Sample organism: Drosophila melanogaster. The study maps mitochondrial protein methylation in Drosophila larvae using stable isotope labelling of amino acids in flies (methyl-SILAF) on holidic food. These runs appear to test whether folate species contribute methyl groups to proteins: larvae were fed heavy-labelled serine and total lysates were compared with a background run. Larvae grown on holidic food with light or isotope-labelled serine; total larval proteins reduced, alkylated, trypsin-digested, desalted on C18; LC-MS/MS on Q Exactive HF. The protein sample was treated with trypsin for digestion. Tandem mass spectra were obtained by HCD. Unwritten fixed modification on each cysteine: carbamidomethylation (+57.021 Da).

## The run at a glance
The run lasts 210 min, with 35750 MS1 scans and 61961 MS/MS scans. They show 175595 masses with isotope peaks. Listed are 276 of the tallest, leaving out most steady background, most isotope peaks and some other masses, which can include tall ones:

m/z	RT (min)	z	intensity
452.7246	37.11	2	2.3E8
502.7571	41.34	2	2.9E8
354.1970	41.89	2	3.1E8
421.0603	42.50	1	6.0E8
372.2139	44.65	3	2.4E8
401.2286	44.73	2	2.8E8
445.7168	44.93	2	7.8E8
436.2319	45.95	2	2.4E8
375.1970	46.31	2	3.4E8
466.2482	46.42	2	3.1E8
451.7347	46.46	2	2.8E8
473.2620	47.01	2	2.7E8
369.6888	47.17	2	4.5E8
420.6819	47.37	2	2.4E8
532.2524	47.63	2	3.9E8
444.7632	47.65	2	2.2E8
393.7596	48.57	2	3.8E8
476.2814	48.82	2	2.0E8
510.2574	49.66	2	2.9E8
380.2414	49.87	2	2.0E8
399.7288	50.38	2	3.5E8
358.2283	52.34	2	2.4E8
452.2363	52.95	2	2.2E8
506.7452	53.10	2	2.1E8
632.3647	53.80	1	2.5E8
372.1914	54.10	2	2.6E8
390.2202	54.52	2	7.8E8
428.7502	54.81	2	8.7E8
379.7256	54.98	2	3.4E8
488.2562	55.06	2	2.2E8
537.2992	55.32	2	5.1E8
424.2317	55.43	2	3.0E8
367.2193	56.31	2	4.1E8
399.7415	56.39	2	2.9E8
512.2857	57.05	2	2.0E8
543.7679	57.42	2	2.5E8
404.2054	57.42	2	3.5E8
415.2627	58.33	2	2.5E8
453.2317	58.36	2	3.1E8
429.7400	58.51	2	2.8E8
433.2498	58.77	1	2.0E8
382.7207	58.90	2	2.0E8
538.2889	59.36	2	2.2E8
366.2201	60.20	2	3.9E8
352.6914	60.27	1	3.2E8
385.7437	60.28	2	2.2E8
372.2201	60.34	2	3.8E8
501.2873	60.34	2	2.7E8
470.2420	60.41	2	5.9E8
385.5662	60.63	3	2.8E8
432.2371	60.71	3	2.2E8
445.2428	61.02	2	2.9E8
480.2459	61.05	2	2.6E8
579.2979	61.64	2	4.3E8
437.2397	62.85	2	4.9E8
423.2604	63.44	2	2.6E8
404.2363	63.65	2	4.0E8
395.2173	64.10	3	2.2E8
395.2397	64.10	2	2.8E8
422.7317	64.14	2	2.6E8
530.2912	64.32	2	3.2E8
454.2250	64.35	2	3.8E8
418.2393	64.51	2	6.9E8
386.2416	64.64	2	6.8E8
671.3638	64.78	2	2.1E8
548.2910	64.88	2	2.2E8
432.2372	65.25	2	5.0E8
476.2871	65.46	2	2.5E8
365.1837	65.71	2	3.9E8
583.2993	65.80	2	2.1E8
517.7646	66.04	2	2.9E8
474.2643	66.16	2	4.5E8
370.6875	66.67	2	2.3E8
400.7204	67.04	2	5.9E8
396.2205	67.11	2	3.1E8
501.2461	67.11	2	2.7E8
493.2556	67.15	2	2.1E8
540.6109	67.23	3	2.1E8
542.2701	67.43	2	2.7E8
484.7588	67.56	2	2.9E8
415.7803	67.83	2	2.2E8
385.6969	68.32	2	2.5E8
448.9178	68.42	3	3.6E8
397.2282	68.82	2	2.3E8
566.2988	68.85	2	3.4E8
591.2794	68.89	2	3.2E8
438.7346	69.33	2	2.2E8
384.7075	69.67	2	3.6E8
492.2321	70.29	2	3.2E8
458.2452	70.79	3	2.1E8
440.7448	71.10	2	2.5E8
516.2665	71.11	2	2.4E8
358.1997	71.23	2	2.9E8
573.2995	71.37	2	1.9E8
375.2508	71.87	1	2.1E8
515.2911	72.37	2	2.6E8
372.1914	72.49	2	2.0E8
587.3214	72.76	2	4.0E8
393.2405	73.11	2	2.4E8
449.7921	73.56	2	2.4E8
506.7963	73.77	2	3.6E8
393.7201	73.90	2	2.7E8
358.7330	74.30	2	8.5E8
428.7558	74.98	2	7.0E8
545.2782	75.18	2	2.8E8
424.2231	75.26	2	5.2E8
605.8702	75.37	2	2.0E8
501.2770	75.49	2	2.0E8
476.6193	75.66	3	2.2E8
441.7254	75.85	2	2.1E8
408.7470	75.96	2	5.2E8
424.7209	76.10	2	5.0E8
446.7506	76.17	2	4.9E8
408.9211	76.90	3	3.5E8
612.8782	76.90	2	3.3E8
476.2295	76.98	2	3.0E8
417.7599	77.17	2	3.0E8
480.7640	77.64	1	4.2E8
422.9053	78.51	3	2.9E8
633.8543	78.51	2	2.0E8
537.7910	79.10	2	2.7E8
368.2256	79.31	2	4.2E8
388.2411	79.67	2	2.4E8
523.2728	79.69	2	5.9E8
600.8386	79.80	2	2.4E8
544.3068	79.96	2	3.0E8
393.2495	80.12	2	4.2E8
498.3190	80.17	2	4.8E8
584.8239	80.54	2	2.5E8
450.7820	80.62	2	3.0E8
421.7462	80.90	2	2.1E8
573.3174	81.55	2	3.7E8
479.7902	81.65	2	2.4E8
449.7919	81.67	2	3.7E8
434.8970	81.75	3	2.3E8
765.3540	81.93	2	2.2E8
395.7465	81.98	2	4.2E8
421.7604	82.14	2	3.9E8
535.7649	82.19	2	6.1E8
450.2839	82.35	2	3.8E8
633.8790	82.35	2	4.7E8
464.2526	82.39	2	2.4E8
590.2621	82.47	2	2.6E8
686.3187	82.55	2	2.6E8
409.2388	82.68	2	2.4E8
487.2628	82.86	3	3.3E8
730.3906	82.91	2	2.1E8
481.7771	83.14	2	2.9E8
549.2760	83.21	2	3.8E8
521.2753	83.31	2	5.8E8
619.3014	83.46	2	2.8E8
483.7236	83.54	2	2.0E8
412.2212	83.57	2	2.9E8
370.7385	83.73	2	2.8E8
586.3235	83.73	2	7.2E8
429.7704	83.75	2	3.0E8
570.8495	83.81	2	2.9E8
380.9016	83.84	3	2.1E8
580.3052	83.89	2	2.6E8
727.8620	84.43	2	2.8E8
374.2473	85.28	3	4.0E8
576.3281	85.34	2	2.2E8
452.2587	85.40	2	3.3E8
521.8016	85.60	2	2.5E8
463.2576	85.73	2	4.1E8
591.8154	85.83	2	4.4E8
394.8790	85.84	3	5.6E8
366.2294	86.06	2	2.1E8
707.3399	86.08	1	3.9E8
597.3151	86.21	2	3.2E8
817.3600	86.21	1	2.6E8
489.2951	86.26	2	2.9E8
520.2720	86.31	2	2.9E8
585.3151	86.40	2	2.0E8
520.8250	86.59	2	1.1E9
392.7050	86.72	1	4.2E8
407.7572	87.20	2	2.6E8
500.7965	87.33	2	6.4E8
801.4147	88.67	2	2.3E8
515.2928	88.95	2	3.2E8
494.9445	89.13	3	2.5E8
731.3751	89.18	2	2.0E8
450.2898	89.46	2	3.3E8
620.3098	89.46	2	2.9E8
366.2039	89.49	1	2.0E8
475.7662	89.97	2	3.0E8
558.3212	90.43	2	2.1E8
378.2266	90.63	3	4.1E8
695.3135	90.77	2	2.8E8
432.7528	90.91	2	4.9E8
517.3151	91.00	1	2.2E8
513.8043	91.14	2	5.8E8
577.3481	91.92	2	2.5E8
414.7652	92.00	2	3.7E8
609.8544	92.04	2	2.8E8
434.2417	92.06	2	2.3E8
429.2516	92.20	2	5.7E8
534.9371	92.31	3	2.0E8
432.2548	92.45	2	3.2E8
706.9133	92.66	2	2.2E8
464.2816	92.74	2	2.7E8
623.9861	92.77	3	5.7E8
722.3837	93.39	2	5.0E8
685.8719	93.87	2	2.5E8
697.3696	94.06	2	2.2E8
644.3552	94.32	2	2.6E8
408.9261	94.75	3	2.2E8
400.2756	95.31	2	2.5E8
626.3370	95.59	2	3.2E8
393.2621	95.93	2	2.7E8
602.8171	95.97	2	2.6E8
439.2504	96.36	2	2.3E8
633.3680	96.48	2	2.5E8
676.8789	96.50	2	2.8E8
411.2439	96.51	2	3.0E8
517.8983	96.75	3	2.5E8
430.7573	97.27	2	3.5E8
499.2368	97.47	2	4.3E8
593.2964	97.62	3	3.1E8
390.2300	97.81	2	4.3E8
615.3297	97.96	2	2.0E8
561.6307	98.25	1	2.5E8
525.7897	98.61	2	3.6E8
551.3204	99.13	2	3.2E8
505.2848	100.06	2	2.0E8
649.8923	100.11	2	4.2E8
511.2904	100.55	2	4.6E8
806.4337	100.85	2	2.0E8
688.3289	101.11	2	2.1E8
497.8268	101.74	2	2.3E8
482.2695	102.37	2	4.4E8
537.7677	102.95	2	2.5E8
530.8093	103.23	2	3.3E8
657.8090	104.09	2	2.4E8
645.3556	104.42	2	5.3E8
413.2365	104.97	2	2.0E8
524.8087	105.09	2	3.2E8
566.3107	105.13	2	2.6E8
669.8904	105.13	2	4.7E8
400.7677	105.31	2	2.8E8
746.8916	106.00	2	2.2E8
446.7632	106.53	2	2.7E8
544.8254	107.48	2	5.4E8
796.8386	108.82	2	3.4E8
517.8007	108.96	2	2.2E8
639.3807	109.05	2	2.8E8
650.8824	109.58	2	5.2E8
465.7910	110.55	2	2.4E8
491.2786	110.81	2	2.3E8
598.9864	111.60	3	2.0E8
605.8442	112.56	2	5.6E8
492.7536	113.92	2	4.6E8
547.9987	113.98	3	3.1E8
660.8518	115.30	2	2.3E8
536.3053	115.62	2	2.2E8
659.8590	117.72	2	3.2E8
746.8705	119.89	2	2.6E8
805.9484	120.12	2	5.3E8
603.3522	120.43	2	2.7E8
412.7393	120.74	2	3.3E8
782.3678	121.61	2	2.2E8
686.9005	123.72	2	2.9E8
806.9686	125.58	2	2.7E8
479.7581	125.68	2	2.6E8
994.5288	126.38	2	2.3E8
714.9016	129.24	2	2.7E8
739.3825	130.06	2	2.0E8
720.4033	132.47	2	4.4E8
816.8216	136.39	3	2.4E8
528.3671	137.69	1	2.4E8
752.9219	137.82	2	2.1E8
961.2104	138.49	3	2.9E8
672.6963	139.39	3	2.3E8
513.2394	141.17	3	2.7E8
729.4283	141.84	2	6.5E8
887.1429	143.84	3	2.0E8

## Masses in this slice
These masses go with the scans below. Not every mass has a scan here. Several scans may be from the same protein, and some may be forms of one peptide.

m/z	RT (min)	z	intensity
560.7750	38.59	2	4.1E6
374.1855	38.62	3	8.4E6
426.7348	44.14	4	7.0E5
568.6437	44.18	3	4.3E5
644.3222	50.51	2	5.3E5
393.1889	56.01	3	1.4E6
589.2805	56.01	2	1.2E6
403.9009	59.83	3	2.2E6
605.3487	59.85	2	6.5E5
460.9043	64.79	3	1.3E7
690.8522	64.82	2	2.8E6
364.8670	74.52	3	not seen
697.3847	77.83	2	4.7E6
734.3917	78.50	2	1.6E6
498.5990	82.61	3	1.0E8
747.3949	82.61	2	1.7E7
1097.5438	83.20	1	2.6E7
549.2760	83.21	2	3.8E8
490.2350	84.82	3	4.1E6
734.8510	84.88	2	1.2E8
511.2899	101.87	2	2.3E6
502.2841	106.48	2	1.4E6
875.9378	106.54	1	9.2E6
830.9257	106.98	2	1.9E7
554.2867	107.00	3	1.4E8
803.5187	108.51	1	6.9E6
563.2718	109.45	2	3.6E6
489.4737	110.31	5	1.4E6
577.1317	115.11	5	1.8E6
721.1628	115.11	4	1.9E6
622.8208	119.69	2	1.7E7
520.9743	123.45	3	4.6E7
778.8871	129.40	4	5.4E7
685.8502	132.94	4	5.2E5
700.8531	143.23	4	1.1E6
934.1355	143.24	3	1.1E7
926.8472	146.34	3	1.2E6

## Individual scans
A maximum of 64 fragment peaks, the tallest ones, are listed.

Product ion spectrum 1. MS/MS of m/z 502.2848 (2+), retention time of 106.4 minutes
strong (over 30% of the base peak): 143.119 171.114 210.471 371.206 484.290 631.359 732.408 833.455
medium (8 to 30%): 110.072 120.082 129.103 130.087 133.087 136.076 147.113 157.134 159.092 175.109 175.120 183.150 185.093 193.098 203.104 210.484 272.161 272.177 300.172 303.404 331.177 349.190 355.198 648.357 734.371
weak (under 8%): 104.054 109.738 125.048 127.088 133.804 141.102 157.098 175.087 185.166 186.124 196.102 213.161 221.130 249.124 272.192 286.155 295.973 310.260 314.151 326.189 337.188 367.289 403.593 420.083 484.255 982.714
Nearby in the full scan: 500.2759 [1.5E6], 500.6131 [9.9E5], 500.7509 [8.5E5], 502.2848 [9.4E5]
Best match: GITTFIVD[-18.0106]R - 90%
Protein: Short/branched chain specific acyl-CoA dehydrogenase, mitochondrial (GH07925p, Q9VVU1)
Peak labels:
120.082,imm. F
143.119,a2+
171.114,b2+
175.109,int TT-CO
175.120,y1+
185.093,int TT-H2O
185.166,int IV-CO
203.104,int TT
213.161,int IV
221.130,int TF-CO
249.124,int TF
272.161,b3+
355.198,b4-H2O+
371.206,y3+
484.290,y4+
631.359,y5+
732.408,y6+
833.455,y7+

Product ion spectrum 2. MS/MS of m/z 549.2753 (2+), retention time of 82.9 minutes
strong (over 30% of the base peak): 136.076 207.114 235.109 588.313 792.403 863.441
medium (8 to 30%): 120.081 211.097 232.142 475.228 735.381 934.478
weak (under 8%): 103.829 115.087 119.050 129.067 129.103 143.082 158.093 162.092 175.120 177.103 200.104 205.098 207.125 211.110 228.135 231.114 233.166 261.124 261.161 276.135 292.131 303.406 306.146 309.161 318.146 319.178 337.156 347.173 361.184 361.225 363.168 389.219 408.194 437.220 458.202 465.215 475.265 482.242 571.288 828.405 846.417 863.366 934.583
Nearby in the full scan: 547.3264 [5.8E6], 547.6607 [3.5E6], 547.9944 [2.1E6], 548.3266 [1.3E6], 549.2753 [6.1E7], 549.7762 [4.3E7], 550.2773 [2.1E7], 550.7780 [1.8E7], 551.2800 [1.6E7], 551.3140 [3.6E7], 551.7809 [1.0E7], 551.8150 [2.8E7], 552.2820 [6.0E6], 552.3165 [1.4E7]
Best match: YAAGFLNEGR - 99%
Protein: Short/branched chain specific acyl-CoA dehydrogenase, mitochondrial (GH07925p, Q9VVU1)
Peak labels:
115.087,int AA-CO
120.081,imm. F
129.067,int AG
136.076,imm. Y
143.082,int AA
158.093,y1-NH3+
175.120,y1+
177.103,int GF-CO
200.104,int AAG
205.098,int GF
207.114,a2+
228.135,int LN
232.142,y2+
233.166,int FL-CO
235.109,b2+
261.161,int FL
276.135,int AGF
306.146,b3+
347.173,int AAGF
361.184,y3+
363.168,b4+
389.219,int AGFL
458.202,y4-NH3+
475.228,y4+
571.288,y5-NH3+
588.313,y5+
735.381,y6+
792.403,y7+
846.417,y8-NH3+
863.441,y8+
934.478,y9+

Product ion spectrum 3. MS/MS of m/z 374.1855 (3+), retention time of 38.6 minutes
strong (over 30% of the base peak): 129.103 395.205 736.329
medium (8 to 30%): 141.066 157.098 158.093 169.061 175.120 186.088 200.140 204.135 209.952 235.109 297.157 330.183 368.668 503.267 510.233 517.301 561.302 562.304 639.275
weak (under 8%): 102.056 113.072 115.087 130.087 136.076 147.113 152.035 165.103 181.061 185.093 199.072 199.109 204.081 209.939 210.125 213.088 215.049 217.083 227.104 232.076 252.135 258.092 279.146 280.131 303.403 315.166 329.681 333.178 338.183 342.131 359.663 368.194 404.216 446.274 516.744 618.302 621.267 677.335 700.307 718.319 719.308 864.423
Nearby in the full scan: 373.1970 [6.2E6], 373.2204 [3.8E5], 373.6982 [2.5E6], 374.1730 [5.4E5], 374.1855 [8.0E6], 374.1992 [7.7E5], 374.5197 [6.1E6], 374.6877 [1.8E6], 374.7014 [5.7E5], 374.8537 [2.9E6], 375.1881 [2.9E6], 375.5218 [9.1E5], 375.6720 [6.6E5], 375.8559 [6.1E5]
Best match: ANAKPEDGYR - 99%
Protein: Short/branched chain specific acyl-CoA dehydrogenase, mitochondrial (GH07925p, Q9VVU1)
Peak labels:
102.056,imm. E
136.076,imm. Y
158.093,a2+
169.061,b2-NH3+
175.120,y1+
186.088,b2+
199.109,int PE-CO
200.140,int AK
227.104,int PE
297.157,b6-H2O++
338.183,y2+
342.131,int PED
359.663,y6-H2O++
368.194,b4-NH3+
368.668,y6++
395.205,y3+
510.233,y4+
516.744,y9-NH3++
621.267,y5-H2O+
639.275,y5+
718.319,y6-H2O+
719.308,y6-NH3+
736.329,y6+
864.423,y7+

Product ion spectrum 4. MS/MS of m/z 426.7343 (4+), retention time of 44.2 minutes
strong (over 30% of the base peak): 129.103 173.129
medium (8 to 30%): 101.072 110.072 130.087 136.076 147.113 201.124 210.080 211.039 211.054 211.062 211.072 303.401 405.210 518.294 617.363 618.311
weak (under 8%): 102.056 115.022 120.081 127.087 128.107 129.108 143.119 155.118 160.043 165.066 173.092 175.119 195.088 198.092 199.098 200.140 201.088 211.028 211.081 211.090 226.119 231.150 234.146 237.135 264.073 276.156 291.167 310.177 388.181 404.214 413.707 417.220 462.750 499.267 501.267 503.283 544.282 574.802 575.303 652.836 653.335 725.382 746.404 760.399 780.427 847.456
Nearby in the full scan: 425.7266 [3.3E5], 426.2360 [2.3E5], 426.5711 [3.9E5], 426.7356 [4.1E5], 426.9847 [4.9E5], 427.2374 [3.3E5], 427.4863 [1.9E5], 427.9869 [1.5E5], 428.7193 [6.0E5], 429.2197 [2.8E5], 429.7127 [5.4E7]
Best match: TVAKKDGSHYVINGSK - 99%
Protein: Short/branched chain specific acyl-CoA dehydrogenase, mitochondrial (GH07925p, Q9VVU1)
Peak labels:
110.072,imm. H
129.103,y1-H2O+
130.087,y1-NH3+
136.076,imm. Y
147.113,y1+
173.129,a2+
201.124,b2+
234.146,y2+
291.167,y3+
388.181,y4-NH3+
405.210,y4+
462.750,b9++
501.267,y5-NH3+
518.294,y5+
544.282,b10++
617.363,y6+
652.836,y12++
653.335,y12++ iso1
780.427,y7+
Another precursor seems to contribute: KFGPTKDVQEK, 3+, precursor 426.24. Ions: y2+ 276.156, y3+ 404.214, y4+ 503.283, y5+ 618.311, y6+ 746.404, y7+ 847.456

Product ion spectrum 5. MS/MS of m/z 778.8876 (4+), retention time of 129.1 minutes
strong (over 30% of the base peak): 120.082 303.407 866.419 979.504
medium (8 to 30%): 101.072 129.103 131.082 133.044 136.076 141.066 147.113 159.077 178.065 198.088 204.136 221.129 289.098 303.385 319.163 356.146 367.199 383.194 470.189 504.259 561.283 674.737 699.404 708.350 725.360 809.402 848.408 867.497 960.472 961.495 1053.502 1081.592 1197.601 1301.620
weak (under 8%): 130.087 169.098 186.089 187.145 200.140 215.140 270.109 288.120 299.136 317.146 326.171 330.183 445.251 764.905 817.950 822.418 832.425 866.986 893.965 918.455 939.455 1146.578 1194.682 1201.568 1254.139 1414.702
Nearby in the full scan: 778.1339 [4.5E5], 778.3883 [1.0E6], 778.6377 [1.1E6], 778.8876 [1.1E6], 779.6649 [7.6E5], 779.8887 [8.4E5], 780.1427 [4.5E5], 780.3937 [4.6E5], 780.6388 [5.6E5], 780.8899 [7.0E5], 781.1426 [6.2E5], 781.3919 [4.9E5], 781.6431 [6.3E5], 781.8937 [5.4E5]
Best match: ASGTCQLTFDNVRVPEENILGTFGHGYK via the M+2 peak - 80%; none of these - 20%
Protein: Short/branched chain specific acyl-CoA dehydrogenase, mitochondrial (GH07925p, Q9VVU1), if the peptide is right
Peak labels:
101.072,imm. Q
120.082,imm. F
129.103,y1-H2O+
130.087,y1-NH3+
131.082,a2+
133.044,imm. C(cam)
136.076,imm. Y
141.066,b2-H2O+
147.113,y1+
159.077,b2+
187.145,int LT-CO
198.088,b3-H2O+
215.140,int LT
289.098,int CQ
299.136,b4-H2O+
317.146,b4+
326.171,int VPE
356.146,int PEE
367.199,y3+
470.189,int PEEN
504.259,y4+
561.283,y5+
708.350,y6+
809.402,y7+
848.408,y8-H2O+
866.419,y8+
961.495,y9-H2O+
979.504,y9+
1146.578,y20++

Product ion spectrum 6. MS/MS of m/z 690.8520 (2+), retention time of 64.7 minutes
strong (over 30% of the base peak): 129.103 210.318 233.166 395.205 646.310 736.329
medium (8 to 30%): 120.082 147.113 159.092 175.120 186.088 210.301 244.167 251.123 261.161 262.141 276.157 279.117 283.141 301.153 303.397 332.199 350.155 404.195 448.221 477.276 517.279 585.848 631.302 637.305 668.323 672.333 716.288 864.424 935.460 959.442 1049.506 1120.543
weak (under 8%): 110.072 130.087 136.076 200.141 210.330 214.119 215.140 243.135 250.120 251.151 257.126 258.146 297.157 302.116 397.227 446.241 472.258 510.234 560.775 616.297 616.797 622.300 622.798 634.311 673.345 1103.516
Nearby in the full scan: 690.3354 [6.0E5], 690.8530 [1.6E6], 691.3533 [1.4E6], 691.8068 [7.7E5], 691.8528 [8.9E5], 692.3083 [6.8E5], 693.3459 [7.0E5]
Compared with scan 3, this peptide measures about 260.15 Da heavier. Recurring here: that scan's y1+, y3+, y4+, y6+ and y7+. Moved by the same mass: that scan's b2+ to 446.241 (b4+ here).
Best match: IFANAKPEDGYR - 99%
Protein: Short/branched chain specific acyl-CoA dehydrogenase, mitochondrial (GH07925p, Q9VVU1)
Peak labels:
120.082,imm. F
136.076,imm. Y
175.120,y1+
186.088,int AN
200.141,int AK
233.166,a2+
257.126,int ANA
261.161,b2+
332.199,b3+
395.205,y3+
404.195,int FANA
446.241,b4+
510.234,y4+
517.279,b5+
560.775,y10++
634.311,y11++
736.329,y6+
864.424,y7+
935.460,y8+
1049.506,y9+
1103.516,y10-NH3+
1120.543,y10+

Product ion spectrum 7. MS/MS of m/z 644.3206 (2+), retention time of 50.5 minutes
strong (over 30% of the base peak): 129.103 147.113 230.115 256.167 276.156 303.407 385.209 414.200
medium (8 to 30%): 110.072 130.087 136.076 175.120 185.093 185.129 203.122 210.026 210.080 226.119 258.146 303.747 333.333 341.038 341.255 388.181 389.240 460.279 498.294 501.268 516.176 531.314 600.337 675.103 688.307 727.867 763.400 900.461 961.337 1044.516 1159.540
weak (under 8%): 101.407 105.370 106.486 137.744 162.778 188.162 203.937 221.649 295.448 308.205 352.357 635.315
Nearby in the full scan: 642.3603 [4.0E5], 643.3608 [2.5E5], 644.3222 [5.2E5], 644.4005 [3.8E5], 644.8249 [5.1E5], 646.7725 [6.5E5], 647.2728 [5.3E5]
Best match: KDGSHYVIN[-17.0265]GSK - 70%; none of these - 30%
Protein: Short/branched chain specific acyl-CoA dehydrogenase, mitochondrial (GH07925p, Q9VVU1), if the peptide is right
Peak labels:
110.072,imm. H
129.103,y1-H2O+
130.087,y1-NH3+
136.076,imm. Y
147.113,y1+
226.119,b2-H2O+
388.181,b4+
501.268,y5+
600.337,y6+
635.315,precursor-H2O++
688.307,b6+
763.400,y7+
900.461,b8+
1044.516,y10+
1159.540,y11+

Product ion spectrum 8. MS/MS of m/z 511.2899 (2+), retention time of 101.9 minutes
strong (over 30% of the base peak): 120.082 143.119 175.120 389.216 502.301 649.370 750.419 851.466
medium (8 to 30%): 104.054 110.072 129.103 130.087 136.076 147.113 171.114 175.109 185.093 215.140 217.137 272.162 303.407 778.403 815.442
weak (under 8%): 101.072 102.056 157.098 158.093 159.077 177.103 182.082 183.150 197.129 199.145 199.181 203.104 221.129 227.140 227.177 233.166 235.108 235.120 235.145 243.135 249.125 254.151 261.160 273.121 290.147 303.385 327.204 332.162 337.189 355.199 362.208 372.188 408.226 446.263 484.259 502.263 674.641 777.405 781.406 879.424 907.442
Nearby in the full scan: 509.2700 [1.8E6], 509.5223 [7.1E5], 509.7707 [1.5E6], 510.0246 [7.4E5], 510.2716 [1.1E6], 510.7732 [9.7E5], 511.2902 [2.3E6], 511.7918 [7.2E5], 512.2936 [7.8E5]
Relative to scan 1, this peptide measures about 18.01 Da heavier. Shared peaks include scan 1's b2+, b3+ and y1+. Moved by the same mass: that scan's y3+ to 389.216, y4+ to 502.301, y5+ to 649.370, y6+ to 750.419, y7+ to 851.466.
Best match: GITTFIVDR - 99%
Protein: Short/branched chain specific acyl-CoA dehydrogenase, mitochondrial (GH07925p, Q9VVU1)
Peak labels:
120.082,imm. F
143.119,a2+
158.093,y1-NH3+
171.114,b2+
175.109,int TT-CO
175.120,y1+
185.093,int TT-H2O
197.129,int IT-H2O
203.104,int TT
215.140,int IT
221.129,int TF-CO
233.166,int FI-CO
249.125,int TF
254.151,b3-H2O+
261.160,int FI
272.162,b3+
273.121,y2-NH3+
290.147,y2+
355.199,b4-H2O+
362.208,int TFI
372.188,y3-NH3+
389.216,y3+
502.263,b5-H2O+
502.301,y4+
649.370,y5+
750.419,y6+
851.466,y7+

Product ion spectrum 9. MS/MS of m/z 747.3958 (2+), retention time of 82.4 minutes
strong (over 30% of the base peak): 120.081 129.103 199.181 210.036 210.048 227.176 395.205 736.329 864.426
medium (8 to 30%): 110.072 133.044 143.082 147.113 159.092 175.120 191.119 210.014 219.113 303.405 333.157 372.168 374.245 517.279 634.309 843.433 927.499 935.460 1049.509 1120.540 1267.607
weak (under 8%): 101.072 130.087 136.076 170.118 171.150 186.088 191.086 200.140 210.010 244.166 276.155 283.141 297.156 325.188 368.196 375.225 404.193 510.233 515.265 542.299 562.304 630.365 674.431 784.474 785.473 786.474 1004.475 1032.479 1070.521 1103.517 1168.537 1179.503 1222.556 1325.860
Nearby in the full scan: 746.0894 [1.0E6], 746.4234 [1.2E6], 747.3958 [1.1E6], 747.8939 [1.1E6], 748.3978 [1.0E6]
Against scan 6, the neutral mass is about 113.09 Da heavier. The peaks in common include that scan's y3+, y4+, y6+, y7+, y8+, y9+, y10+ and y11++. Shifted by that mass: that scan's b2+ to 374.245 (b3+ here), b5+ to 630.365 (b6+ here).
Best match: LIFANAKPEDGYR - 99%
Protein: Short/branched chain specific acyl-CoA dehydrogenase, mitochondrial (GH07925p, Q9VVU1)
Peak labels:
120.081,imm. F
136.076,imm. Y
175.120,y1+
186.088,int AN
191.119,int FA-CO
199.181,a2+
200.140,int AK
219.113,int FA
227.176,b2+
333.157,int FAN
374.245,b3+
395.205,y3+
404.193,int FANA
510.233,y4+
542.299,b5-NH3+
630.365,b6+
634.309,y11++
736.329,y6+
864.426,y7+
935.460,y8+
1032.479,y9-NH3+
1049.509,y9+
1103.517,y10-NH3+
1120.540,y10+
1267.607,y11+

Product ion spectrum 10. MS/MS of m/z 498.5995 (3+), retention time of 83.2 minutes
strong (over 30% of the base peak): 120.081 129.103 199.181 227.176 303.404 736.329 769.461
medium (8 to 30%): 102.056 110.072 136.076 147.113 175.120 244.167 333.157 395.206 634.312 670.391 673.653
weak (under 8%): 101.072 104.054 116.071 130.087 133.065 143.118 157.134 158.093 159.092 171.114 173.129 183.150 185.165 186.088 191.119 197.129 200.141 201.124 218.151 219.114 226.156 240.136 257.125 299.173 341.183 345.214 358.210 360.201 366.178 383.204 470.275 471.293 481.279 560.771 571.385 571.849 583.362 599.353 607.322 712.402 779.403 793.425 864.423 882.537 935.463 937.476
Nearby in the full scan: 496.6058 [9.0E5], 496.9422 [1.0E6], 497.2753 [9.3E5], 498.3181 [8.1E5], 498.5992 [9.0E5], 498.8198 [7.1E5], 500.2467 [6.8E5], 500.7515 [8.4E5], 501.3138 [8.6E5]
The same neutral mass as scan 9, at another charge. Shared peaks include scan 9's b2+, y1+, y3+, y6+, y7+, y8+ and y11++.
Best match: LIFANAKPEDGYR - 99%
Protein: Short/branched chain specific acyl-CoA dehydrogenase, mitochondrial (GH07925p, Q9VVU1)
Peak labels:
102.056,imm. E
120.081,imm. F
136.076,imm. Y
158.093,y1-NH3+
175.120,y1+
186.088,int AN
191.119,int FA-CO
199.181,a2+
200.141,int AK
219.114,int FA
226.156,int KP
227.176,b2+
257.125,int ANA
333.157,int FAN
395.206,y3+
560.771,y10++
634.312,y11++
736.329,y6+
864.423,y7+
935.463,y8+

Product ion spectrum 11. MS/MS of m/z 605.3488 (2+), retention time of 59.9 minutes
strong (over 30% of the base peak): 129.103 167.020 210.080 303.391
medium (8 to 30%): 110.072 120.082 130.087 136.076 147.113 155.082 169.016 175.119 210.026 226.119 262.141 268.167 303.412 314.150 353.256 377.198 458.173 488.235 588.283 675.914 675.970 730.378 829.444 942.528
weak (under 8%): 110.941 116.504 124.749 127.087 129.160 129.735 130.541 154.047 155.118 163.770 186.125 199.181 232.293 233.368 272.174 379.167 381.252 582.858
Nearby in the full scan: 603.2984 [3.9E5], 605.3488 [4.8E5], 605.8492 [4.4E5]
Best match: PGLIVNKPEDK - 99%
Protein: Short/branched chain specific acyl-CoA dehydrogenase, mitochondrial (GH07925p, Q9VVU1)
Peak labels:
127.087,a2+
129.103,y1-H2O+
130.087,y1-NH3+
147.113,y1+
155.082,b2+
262.141,y2+
268.167,b3+
353.256,a4+
381.252,b4+
488.235,y4+
730.378,y6+
829.444,y7+
942.528,y8+

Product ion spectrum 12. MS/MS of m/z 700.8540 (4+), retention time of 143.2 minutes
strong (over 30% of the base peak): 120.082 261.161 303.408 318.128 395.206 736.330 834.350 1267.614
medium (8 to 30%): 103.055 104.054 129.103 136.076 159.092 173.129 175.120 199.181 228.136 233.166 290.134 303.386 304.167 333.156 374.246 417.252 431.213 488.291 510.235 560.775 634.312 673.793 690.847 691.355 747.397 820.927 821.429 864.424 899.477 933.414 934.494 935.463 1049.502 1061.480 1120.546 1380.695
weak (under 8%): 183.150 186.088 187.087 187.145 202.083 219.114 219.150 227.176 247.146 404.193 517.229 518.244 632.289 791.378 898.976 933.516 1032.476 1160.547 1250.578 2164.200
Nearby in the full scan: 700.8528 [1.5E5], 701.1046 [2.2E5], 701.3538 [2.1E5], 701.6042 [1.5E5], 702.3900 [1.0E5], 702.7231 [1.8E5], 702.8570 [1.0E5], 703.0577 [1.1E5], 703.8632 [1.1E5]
Against scan 9, this peptide measures about 1306.61 Da heavier. Recurring here: scan 9's y4+, y6+, y7+, y8+, y9+, y10+, y11+ and y11++.
Best match: MWISNSDVAGVFLIFANAKPEDGYR - 99%
Protein: Short/branched chain specific acyl-CoA dehydrogenase, mitochondrial (GH07925p, Q9VVU1)
Peak labels:
104.054,imm. M
120.082,imm. F
136.076,imm. Y
159.092,imm. W
175.120,y1+
186.088,int AN
199.181,int LI-CO
202.083,int SN
219.114,int FA
219.150,int VF-CO
227.176,int LI
228.136,int VAG
233.166,int FL-CO
247.146,int VF
261.161,int FL
290.134,a2+
304.167,int GVF
318.128,b2+
333.156,int FAN
374.246,int FLI
395.206,y3+
404.193,int FANA
417.252,int GVFL
431.213,b3+
510.235,y4+
518.244,b4+
560.775,y10++
632.289,b5+
634.312,y11++
690.847,y12++
691.355,y12++ iso1
736.330,y6+
747.397,y13++
820.927,y14++
821.429,y14++ iso1
834.350,b7+
864.424,y7+
898.976,y16++
899.477,y16++ iso1
933.414,b8+
934.494,y17++
935.463,y8+
1032.476,y9-NH3+
1049.502,y9+
1061.480,b10+
1120.546,y10+
1160.547,b11+
1250.578,y11-NH3+
1267.614,y11+
1380.695,y12+

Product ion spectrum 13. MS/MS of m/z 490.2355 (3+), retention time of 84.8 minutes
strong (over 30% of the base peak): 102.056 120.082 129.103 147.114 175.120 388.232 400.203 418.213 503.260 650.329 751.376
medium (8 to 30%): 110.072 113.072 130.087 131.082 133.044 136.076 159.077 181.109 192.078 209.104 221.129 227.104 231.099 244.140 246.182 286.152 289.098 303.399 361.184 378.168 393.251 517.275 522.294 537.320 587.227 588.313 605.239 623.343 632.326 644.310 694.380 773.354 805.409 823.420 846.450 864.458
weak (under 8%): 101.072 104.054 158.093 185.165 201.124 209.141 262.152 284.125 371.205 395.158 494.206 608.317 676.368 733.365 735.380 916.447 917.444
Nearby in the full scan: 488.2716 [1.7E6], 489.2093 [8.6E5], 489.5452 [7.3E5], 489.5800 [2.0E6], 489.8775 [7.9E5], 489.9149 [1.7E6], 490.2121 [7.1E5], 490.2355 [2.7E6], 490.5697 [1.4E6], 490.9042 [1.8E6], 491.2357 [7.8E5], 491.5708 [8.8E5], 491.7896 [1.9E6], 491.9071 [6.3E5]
Best match: ASGTCQLTFDNVR - 99%
Protein: Short/branched chain specific acyl-CoA dehydrogenase, mitochondrial (GH07925p, Q9VVU1)
Peak labels:
101.072,imm. Q
120.082,imm. F
131.082,a2+
133.044,imm. C(cam)
158.093,y1-NH3+
159.077,b2+
175.120,y1+
289.098,int CQ
371.205,y3-NH3+
388.232,y3+
503.260,y4+
587.227,b6-H2O+
605.239,b6+
650.329,y5+
733.365,y6-H2O+
751.376,y6+
846.450,y7-H2O+
864.458,y7+

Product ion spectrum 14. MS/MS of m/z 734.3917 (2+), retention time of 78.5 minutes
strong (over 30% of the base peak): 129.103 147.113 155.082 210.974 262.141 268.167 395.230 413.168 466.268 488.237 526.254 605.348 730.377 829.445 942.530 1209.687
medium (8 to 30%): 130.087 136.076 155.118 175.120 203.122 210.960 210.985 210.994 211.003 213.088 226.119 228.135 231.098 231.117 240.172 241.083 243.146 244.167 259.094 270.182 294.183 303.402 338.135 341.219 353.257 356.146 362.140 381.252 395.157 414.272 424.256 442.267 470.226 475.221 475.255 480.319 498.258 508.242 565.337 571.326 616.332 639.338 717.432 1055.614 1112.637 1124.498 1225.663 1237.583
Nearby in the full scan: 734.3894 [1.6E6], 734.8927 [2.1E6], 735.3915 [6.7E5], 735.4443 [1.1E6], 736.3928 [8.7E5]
Relative to scan 11, this peptide measures about 258.09 Da heavier. Recurring here: that scan's y1+, y2+, y4+, y6+, y7+ and y8+. Moved by the same mass: scan 11's b2+ to 413.168 (b4+ here), b3+ to 526.254 (b5+ here), b4+ to 639.338 (b6+ here).
Best match: [+27.9949]-ETPGLIVNKPEDK - 90%
Protein: Short/branched chain specific acyl-CoA dehydrogenase, mitochondrial (GH07925p, Q9VVU1)
Peak labels:
129.103,y1-H2O+
130.087,y1-NH3+
147.113,y1+
155.082,int PG
231.098,a2+
241.083,b2-H2O+
243.146,int NK
259.094,b2+
262.141,y2+
268.167,int PGL
338.135,b3-H2O+
356.146,b3+
381.252,int PGLI
395.157,b4-H2O+
413.168,b4+
470.226,y4-H2O+
480.319,int PGLIV
488.237,y4+
498.258,a5+
508.242,b5-H2O+
526.254,b5+
605.348,y11++
616.332,y5+
639.338,b6+
730.377,y6+
829.445,y7+
942.530,y8+
1055.614,y9+
1112.637,y10+
1209.687,y11+

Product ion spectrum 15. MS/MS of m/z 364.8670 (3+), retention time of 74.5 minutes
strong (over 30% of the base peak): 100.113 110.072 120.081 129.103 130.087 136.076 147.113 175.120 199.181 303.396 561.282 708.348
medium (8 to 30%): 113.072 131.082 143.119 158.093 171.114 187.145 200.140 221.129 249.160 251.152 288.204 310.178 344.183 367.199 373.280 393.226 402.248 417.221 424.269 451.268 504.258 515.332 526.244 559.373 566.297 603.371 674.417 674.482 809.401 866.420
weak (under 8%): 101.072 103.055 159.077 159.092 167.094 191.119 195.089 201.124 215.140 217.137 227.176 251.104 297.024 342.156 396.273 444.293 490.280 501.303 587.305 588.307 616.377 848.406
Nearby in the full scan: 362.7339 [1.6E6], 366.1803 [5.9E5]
Best match: ILGTFGHGYK - 99%
Protein: Short/branched chain specific acyl-CoA dehydrogenase, mitochondrial (GH07925p, Q9VVU1)
Peak labels:
110.072,imm. H
120.081,imm. F
129.103,y1-H2O+
130.087,y1-NH3+
131.082,int GT-CO
136.076,imm. Y
143.119,int LG-CO
147.113,y1+
159.077,int GT
167.094,int GH-CO
171.114,int LG
195.089,int GH
199.181,a2+
227.176,b2+
310.178,y2+
342.156,int FGH
367.199,y3+
504.258,y4+
561.282,y5+
708.348,y6+
809.401,y7+
848.406,y8-H2O+
866.420,y8+

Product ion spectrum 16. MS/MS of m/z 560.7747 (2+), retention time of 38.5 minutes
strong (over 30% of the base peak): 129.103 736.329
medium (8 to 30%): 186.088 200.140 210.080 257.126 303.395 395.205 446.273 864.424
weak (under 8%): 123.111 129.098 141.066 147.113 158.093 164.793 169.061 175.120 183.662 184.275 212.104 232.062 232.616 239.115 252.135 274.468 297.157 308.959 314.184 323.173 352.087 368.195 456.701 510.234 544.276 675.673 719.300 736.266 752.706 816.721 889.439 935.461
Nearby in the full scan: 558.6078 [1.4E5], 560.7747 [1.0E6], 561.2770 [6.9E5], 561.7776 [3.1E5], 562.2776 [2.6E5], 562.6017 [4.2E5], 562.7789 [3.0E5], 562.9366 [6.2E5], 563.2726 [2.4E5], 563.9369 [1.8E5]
The same neutral mass as scan 3, in a different charge state and at about the same time. Shared peaks include scan 3's b2+, y1+, y3+, y4+, y6+ and y7+.
Best match: ANAKPEDGYR - 99%
Protein: Short/branched chain specific acyl-CoA dehydrogenase, mitochondrial (GH07925p, Q9VVU1)
Peak labels:
158.093,a2+
169.061,b2-NH3+
175.120,y1+
186.088,b2+
200.140,int AK
239.115,b3-H2O+
257.126,b3+
297.157,b6-H2O++
314.184,int NAK
368.195,b4-NH3+
395.205,y3+
510.234,y4+
719.300,y6-NH3+
736.329,y6+
864.424,y7+
935.461,y8+

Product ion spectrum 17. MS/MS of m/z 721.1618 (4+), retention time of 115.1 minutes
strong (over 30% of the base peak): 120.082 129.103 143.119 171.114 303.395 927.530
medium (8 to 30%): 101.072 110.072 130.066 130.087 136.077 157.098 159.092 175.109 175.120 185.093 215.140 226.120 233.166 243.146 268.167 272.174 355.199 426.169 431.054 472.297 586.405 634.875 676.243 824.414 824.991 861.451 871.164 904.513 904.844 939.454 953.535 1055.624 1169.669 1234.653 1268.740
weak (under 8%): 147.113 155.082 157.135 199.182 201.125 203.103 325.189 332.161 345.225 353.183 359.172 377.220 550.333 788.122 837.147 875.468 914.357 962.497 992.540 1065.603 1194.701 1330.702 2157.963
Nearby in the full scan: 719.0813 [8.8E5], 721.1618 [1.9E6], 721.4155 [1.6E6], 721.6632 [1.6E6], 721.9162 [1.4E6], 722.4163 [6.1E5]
Best match: GITTFIVDRETPGLIVNKPEDKLGIR - 90%
Protein: Short/branched chain specific acyl-CoA dehydrogenase, mitochondrial (GH07925p, Q9VVU1)
Peak labels:
120.082,imm. F
143.119,a2+
155.082,int PG
171.114,b2+
175.109,int TT-CO
175.120,y1+
185.093,int TT-H2O
203.103,int TT
215.140,int IT
243.146,int NK
268.167,int PGL
345.225,y3+
355.199,b4-H2O+
550.333,y15+++
586.405,y5+
634.875,y11++
788.122,y21+++
824.991,y15++
837.147,y22+++
904.513,y24+++
904.844,y24+++ iso1
927.530,y8+
1055.624,y9+
1169.669,y10+
1268.740,y11+
1330.702,b12+

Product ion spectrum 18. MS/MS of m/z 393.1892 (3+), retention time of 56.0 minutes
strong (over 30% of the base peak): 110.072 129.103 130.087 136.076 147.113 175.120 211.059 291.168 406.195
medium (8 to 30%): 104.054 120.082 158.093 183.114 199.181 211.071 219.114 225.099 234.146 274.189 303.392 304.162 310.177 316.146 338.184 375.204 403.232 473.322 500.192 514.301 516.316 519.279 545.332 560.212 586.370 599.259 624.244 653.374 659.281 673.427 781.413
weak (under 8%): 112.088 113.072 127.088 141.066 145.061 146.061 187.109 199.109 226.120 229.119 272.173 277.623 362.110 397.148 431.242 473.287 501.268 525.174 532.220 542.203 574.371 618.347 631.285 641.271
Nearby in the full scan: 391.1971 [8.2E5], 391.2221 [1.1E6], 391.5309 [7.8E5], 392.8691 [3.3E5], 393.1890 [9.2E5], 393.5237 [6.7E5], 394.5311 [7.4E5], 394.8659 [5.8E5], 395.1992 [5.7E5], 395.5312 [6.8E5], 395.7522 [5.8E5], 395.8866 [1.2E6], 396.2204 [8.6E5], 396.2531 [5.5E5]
Relative to scan 4, this peptide measures about 526.36 Da lighter. The peaks in common include that scan's y1+, y2+ and y3+.
Best match: DGSHYVIN[+0.9840]GSK - 99%
Protein: Short/branched chain specific acyl-CoA dehydrogenase, mitochondrial (GH07925p, Q9VVU1)
Peak labels:
110.072,imm. H
129.103,y1-H2O+
130.087,y1-NH3+
136.076,imm. Y
145.061,a2+
147.113,y1+
234.146,y2+
291.168,y3+
397.148,b4+
406.195,y4+
501.268,y5-H2O+
519.279,y5+
532.220,a5+
542.203,b5-H2O+
560.212,b5+
618.347,y6+
631.285,a6+
641.271,b6-H2O+
659.281,b6+
781.413,y7+

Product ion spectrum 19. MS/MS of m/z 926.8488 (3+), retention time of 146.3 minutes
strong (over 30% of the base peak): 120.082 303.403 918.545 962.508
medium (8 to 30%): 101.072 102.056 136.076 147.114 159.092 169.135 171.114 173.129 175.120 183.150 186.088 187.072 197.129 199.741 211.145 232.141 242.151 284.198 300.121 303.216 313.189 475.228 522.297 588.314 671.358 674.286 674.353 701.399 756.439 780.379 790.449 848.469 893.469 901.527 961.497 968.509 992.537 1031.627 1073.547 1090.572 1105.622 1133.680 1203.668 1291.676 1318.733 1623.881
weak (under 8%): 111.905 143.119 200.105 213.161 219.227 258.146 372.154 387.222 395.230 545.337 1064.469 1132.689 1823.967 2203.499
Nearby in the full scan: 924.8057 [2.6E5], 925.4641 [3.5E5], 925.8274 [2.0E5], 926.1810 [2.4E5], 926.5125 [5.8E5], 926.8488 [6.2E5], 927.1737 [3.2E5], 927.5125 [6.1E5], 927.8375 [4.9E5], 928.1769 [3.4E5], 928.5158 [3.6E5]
Best match: IGIAAQMVGLAQGTFDATIPYLLERK via the M+2 peak - 85%; none of these - 15%
Protein: Short/branched chain specific acyl-CoA dehydrogenase, mitochondrial (GH07925p, Q9VVU1)
Peak labels:
101.072,imm. Q
102.056,imm. E
120.082,imm. F
136.076,imm. Y
143.119,a2+
147.114,y1+
171.114,b2+
242.151,int GIA
284.198,b3+
303.216,y2+
313.189,int LAQ
545.337,y4+
901.527,y7-NH3+
918.545,y7+
1031.627,y8+
1132.689,y9+
1318.733,y11+
1623.881,y14+

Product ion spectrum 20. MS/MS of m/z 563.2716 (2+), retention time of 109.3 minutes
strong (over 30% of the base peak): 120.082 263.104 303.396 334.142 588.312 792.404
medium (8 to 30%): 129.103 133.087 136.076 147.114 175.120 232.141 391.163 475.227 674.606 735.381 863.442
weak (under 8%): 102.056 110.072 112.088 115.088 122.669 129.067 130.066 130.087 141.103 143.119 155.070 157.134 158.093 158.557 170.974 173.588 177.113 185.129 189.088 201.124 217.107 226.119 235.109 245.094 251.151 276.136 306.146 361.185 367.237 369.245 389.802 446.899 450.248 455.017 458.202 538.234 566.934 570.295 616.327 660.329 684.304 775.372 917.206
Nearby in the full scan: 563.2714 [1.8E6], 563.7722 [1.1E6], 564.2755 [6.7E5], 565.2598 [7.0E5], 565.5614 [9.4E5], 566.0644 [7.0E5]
Relative to scan 2, the neutral mass is about 27.99 Da heavier. Shared peaks include that scan's y1+, y2+, y3+, y4+, y5+, y6+, y7+ and y8+. Shifted by that mass: scan 2's b2+ to 263.104, b3+ to 334.142, b4+ to 391.163.
Best match: [+27.9949]-YAAGFLNEGR - 90%
Protein: Short/branched chain specific acyl-CoA dehydrogenase, mitochondrial (GH07925p, Q9VVU1)
Peak labels:
102.056,imm. E
112.088,imm. R-NH3
120.082,imm. F
129.067,int AG
136.076,imm. Y
158.093,y1-NH3+
175.120,y1+
232.141,y2+
235.109,a2+
245.094,b2-H2O+
263.104,b2+
276.136,int AGF
306.146,a3+
334.142,b3+
361.185,y3+
391.163,b4+
458.202,y4-NH3+
475.227,y4+
538.234,b5+
588.312,y5+
735.381,y6+
775.372,y7-NH3+
792.404,y7+
863.442,y8+

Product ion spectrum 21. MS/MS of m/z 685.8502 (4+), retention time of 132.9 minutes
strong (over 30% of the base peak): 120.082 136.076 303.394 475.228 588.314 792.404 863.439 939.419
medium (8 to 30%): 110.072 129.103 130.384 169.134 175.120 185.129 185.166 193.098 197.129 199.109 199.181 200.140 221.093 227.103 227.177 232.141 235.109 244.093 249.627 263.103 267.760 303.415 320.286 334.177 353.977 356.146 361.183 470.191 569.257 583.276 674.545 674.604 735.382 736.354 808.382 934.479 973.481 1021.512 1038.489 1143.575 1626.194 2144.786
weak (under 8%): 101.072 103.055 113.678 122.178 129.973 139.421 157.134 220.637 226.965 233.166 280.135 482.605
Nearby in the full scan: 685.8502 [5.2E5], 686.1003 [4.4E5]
Best match: VPEENILGTFGHGYKYAAGFLNEGR via the M+1 peak - 90%
Protein: Short/branched chain specific acyl-CoA dehydrogenase, mitochondrial (GH07925p, Q9VVU1)
Peak labels:
110.072,imm. H
120.082,imm. F
136.076,imm. Y
169.134,a2+
175.120,y1+
197.129,b2+
232.141,y2+
356.146,int PEE
361.183,y3+
470.191,int PEEN
475.228,y4+
569.257,b5+
583.276,int PEENI
588.314,y5+
735.382,y6+
792.404,y7+
863.439,y8+
934.479,y9+

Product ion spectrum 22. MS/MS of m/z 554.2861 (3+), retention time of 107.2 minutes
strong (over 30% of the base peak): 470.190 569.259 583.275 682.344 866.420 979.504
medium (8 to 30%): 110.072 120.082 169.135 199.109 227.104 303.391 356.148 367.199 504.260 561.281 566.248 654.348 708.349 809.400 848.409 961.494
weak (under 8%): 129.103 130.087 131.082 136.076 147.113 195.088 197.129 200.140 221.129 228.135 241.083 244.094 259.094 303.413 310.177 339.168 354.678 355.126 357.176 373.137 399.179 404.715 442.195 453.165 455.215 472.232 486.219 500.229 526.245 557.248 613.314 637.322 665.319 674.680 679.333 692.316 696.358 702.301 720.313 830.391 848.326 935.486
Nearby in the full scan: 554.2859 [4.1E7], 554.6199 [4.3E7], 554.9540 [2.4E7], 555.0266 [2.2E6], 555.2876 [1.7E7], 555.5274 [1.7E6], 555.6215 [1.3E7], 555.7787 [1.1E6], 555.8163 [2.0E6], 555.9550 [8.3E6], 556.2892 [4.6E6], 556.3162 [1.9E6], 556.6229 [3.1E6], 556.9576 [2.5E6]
Relative to scan 15, this peptide measures about 568.26 Da heavier. The peaks in common include that scan's y1+, y2+, y3+, y4+, y5+, y6+, y7+ and y8+.
Best match: VPEENILGTFGHGYK - 99%
Protein: Short/branched chain specific acyl-CoA dehydrogenase, mitochondrial (GH07925p, Q9VVU1)
Peak labels:
110.072,imm. H
120.082,imm. F
129.103,y1-H2O+
130.087,y1-NH3+
136.076,imm. Y
147.113,y1+
169.135,a2+
195.088,int GH
197.129,b2+
199.109,int PE-CO
200.140,int NI-CO
227.104,int PE
228.135,int NI
241.083,int EE-H2O
244.094,int EN
259.094,int EE
310.177,y2+
339.168,int ENI-H2O
354.678,y6++
355.126,int EEN-H2O
356.148,int PEE
357.176,int ENI
367.199,y3+
373.137,int EEN
399.179,int FGHG
455.215,b4+
470.190,int PEEN
486.219,int EENI
504.260,y4+
561.281,y5+
569.259,b5+
583.275,int PEENI
654.348,a6+
665.319,b6-NH3+
682.344,b6+
696.358,int PEENIL
708.349,y6+
809.400,y7+
848.409,y8-H2O+
866.420,y8+
935.486,b9-H2O+
961.494,y9-H2O+
979.504,y9+

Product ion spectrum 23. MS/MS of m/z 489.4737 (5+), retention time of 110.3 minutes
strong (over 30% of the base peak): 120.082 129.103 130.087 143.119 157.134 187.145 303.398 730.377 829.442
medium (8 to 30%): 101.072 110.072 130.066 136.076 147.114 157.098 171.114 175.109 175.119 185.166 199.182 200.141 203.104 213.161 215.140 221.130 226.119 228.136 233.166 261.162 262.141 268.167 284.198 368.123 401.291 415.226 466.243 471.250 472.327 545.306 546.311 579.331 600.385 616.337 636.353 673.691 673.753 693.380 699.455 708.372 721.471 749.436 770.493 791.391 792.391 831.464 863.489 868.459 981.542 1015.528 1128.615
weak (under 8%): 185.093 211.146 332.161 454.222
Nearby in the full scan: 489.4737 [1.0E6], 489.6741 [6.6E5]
Best match: GITTFIVDRETPGLIVNKPEDK via the M+1 peak - 90%
Protein: Short/branched chain specific acyl-CoA dehydrogenase, mitochondrial (GH07925p, Q9VVU1)
Peak labels:
120.082,imm. F
129.103,y1-H2O+
130.087,y1-NH3+
143.119,a2+
147.114,y1+
171.114,b2+
262.141,y2+
268.167,int PGL
284.198,int GLI
415.226,y7++
616.337,y5+
730.377,y6+
829.442,y7+

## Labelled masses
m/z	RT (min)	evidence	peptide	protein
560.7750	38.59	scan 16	ANAKPEDGYR	Short/branched chain specific acyl-CoA dehydrogenase, mitochondrial (Q9VVU1)
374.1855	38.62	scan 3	ANAKPEDGYR	Short/branched chain specific acyl-CoA dehydrogenase, mitochondrial (Q9VVU1)
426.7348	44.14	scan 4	TVAKKDGSHYVINGSK	Short/branched chain specific acyl-CoA dehydrogenase, mitochondrial (Q9VVU1)
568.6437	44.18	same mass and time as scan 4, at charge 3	TVAKKDGSHYVINGSK	Short/branched chain specific acyl-CoA dehydrogenase, mitochondrial (Q9VVU1)
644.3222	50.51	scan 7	KDGSHYVIN[-17.0265]GSK (uncertain)	Short/branched chain specific acyl-CoA dehydrogenase, mitochondrial (Q9VVU1), if the peptide is right
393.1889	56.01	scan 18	DGSHYVIN[+0.9840]GSK	Short/branched chain specific acyl-CoA dehydrogenase, mitochondrial (Q9VVU1)
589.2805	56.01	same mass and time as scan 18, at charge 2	DGSHYVIN[+0.9840]GSK	Short/branched chain specific acyl-CoA dehydrogenase, mitochondrial (Q9VVU1)
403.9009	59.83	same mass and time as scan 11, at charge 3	PGLIVNKPEDK	Short/branched chain specific acyl-CoA dehydrogenase, mitochondrial (Q9VVU1)
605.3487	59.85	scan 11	PGLIVNKPEDK	Short/branched chain specific acyl-CoA dehydrogenase, mitochondrial (Q9VVU1)
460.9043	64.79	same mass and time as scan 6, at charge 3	IFANAKPEDGYR	Short/branched chain specific acyl-CoA dehydrogenase, mitochondrial (Q9VVU1)
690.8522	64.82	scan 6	IFANAKPEDGYR	Short/branched chain specific acyl-CoA dehydrogenase, mitochondrial (Q9VVU1)
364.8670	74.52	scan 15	ILGTFGHGYK	Short/branched chain specific acyl-CoA dehydrogenase, mitochondrial (Q9VVU1)
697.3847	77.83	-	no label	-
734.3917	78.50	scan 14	[+27.9949]-ETPGLIVNKPEDK	Short/branched chain specific acyl-CoA dehydrogenase, mitochondrial (Q9VVU1)
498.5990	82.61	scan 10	LIFANAKPEDGYR	Short/branched chain specific acyl-CoA dehydrogenase, mitochondrial (Q9VVU1)
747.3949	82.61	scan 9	LIFANAKPEDGYR	Short/branched chain specific acyl-CoA dehydrogenase, mitochondrial (Q9VVU1)
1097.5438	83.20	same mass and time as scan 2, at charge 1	YAAGFLNEGR	Short/branched chain specific acyl-CoA dehydrogenase, mitochondrial (Q9VVU1)
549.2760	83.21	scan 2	YAAGFLNEGR	Short/branched chain specific acyl-CoA dehydrogenase, mitochondrial (Q9VVU1)
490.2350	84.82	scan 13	ASGTCQLTFDNVR	Short/branched chain specific acyl-CoA dehydrogenase, mitochondrial (Q9VVU1)
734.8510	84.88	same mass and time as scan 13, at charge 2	ASGTCQLTFDNVR	Short/branched chain specific acyl-CoA dehydrogenase, mitochondrial (Q9VVU1)
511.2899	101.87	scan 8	GITTFIVDR	Short/branched chain specific acyl-CoA dehydrogenase, mitochondrial (Q9VVU1)
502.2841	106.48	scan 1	GITTFIVD[-18.0106]R	Short/branched chain specific acyl-CoA dehydrogenase, mitochondrial (Q9VVU1)
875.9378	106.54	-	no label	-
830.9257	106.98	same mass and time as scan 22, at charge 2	VPEENILGTFGHGYK	Short/branched chain specific acyl-CoA dehydrogenase, mitochondrial (Q9VVU1)
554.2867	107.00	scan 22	VPEENILGTFGHGYK	Short/branched chain specific acyl-CoA dehydrogenase, mitochondrial (Q9VVU1)
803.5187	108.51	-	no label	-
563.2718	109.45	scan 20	[+27.9949]-YAAGFLNEGR	Short/branched chain specific acyl-CoA dehydrogenase, mitochondrial (Q9VVU1)
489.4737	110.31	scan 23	GITTFIVDRETPGLIVNKPEDK via the M+1 peak	Short/branched chain specific acyl-CoA dehydrogenase, mitochondrial (Q9VVU1)
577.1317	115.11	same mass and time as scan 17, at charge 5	GITTFIVDRETPGLIVNKPEDKLGIR	Short/branched chain specific acyl-CoA dehydrogenase, mitochondrial (Q9VVU1)
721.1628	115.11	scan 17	GITTFIVDRETPGLIVNKPEDKLGIR	Short/branched chain specific acyl-CoA dehydrogenase, mitochondrial (Q9VVU1)
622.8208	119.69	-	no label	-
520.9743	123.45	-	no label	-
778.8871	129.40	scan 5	ASGTCQLTFDNVRVPEENILGTFGHGYK via the M+2 peak (uncertain)	Short/branched chain specific acyl-CoA dehydrogenase, mitochondrial (Q9VVU1), if the peptide is right
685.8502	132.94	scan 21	VPEENILGTFGHGYKYAAGFLNEGR via the M+1 peak	Short/branched chain specific acyl-CoA dehydrogenase, mitochondrial (Q9VVU1)
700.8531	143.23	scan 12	MWISNSDVAGVFLIFANAKPEDGYR	Short/branched chain specific acyl-CoA dehydrogenase, mitochondrial (Q9VVU1)
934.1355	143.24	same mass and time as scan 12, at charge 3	MWISNSDVAGVFLIFANAKPEDGYR	Short/branched chain specific acyl-CoA dehydrogenase, mitochondrial (Q9VVU1)
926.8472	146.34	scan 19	IGIAAQMVGLAQGTFDATIPYLLERK via the M+2 peak	Short/branched chain specific acyl-CoA dehydrogenase, mitochondrial (Q9VVU1)

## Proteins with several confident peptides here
- Scans 1, 2, 3, 4, 6, 8, 9, 10, 11, 12, 13, 14, 15, 16, 17, 18, 19, 20, 21, 22 and 23: 17 peptides of Short/branched chain specific acyl-CoA dehydrogenase, mitochondrial (GH07925p, Q9VVU1). These scans cover residues 170-300 of its 414 residues. Scans 5 and 7 may belong here too.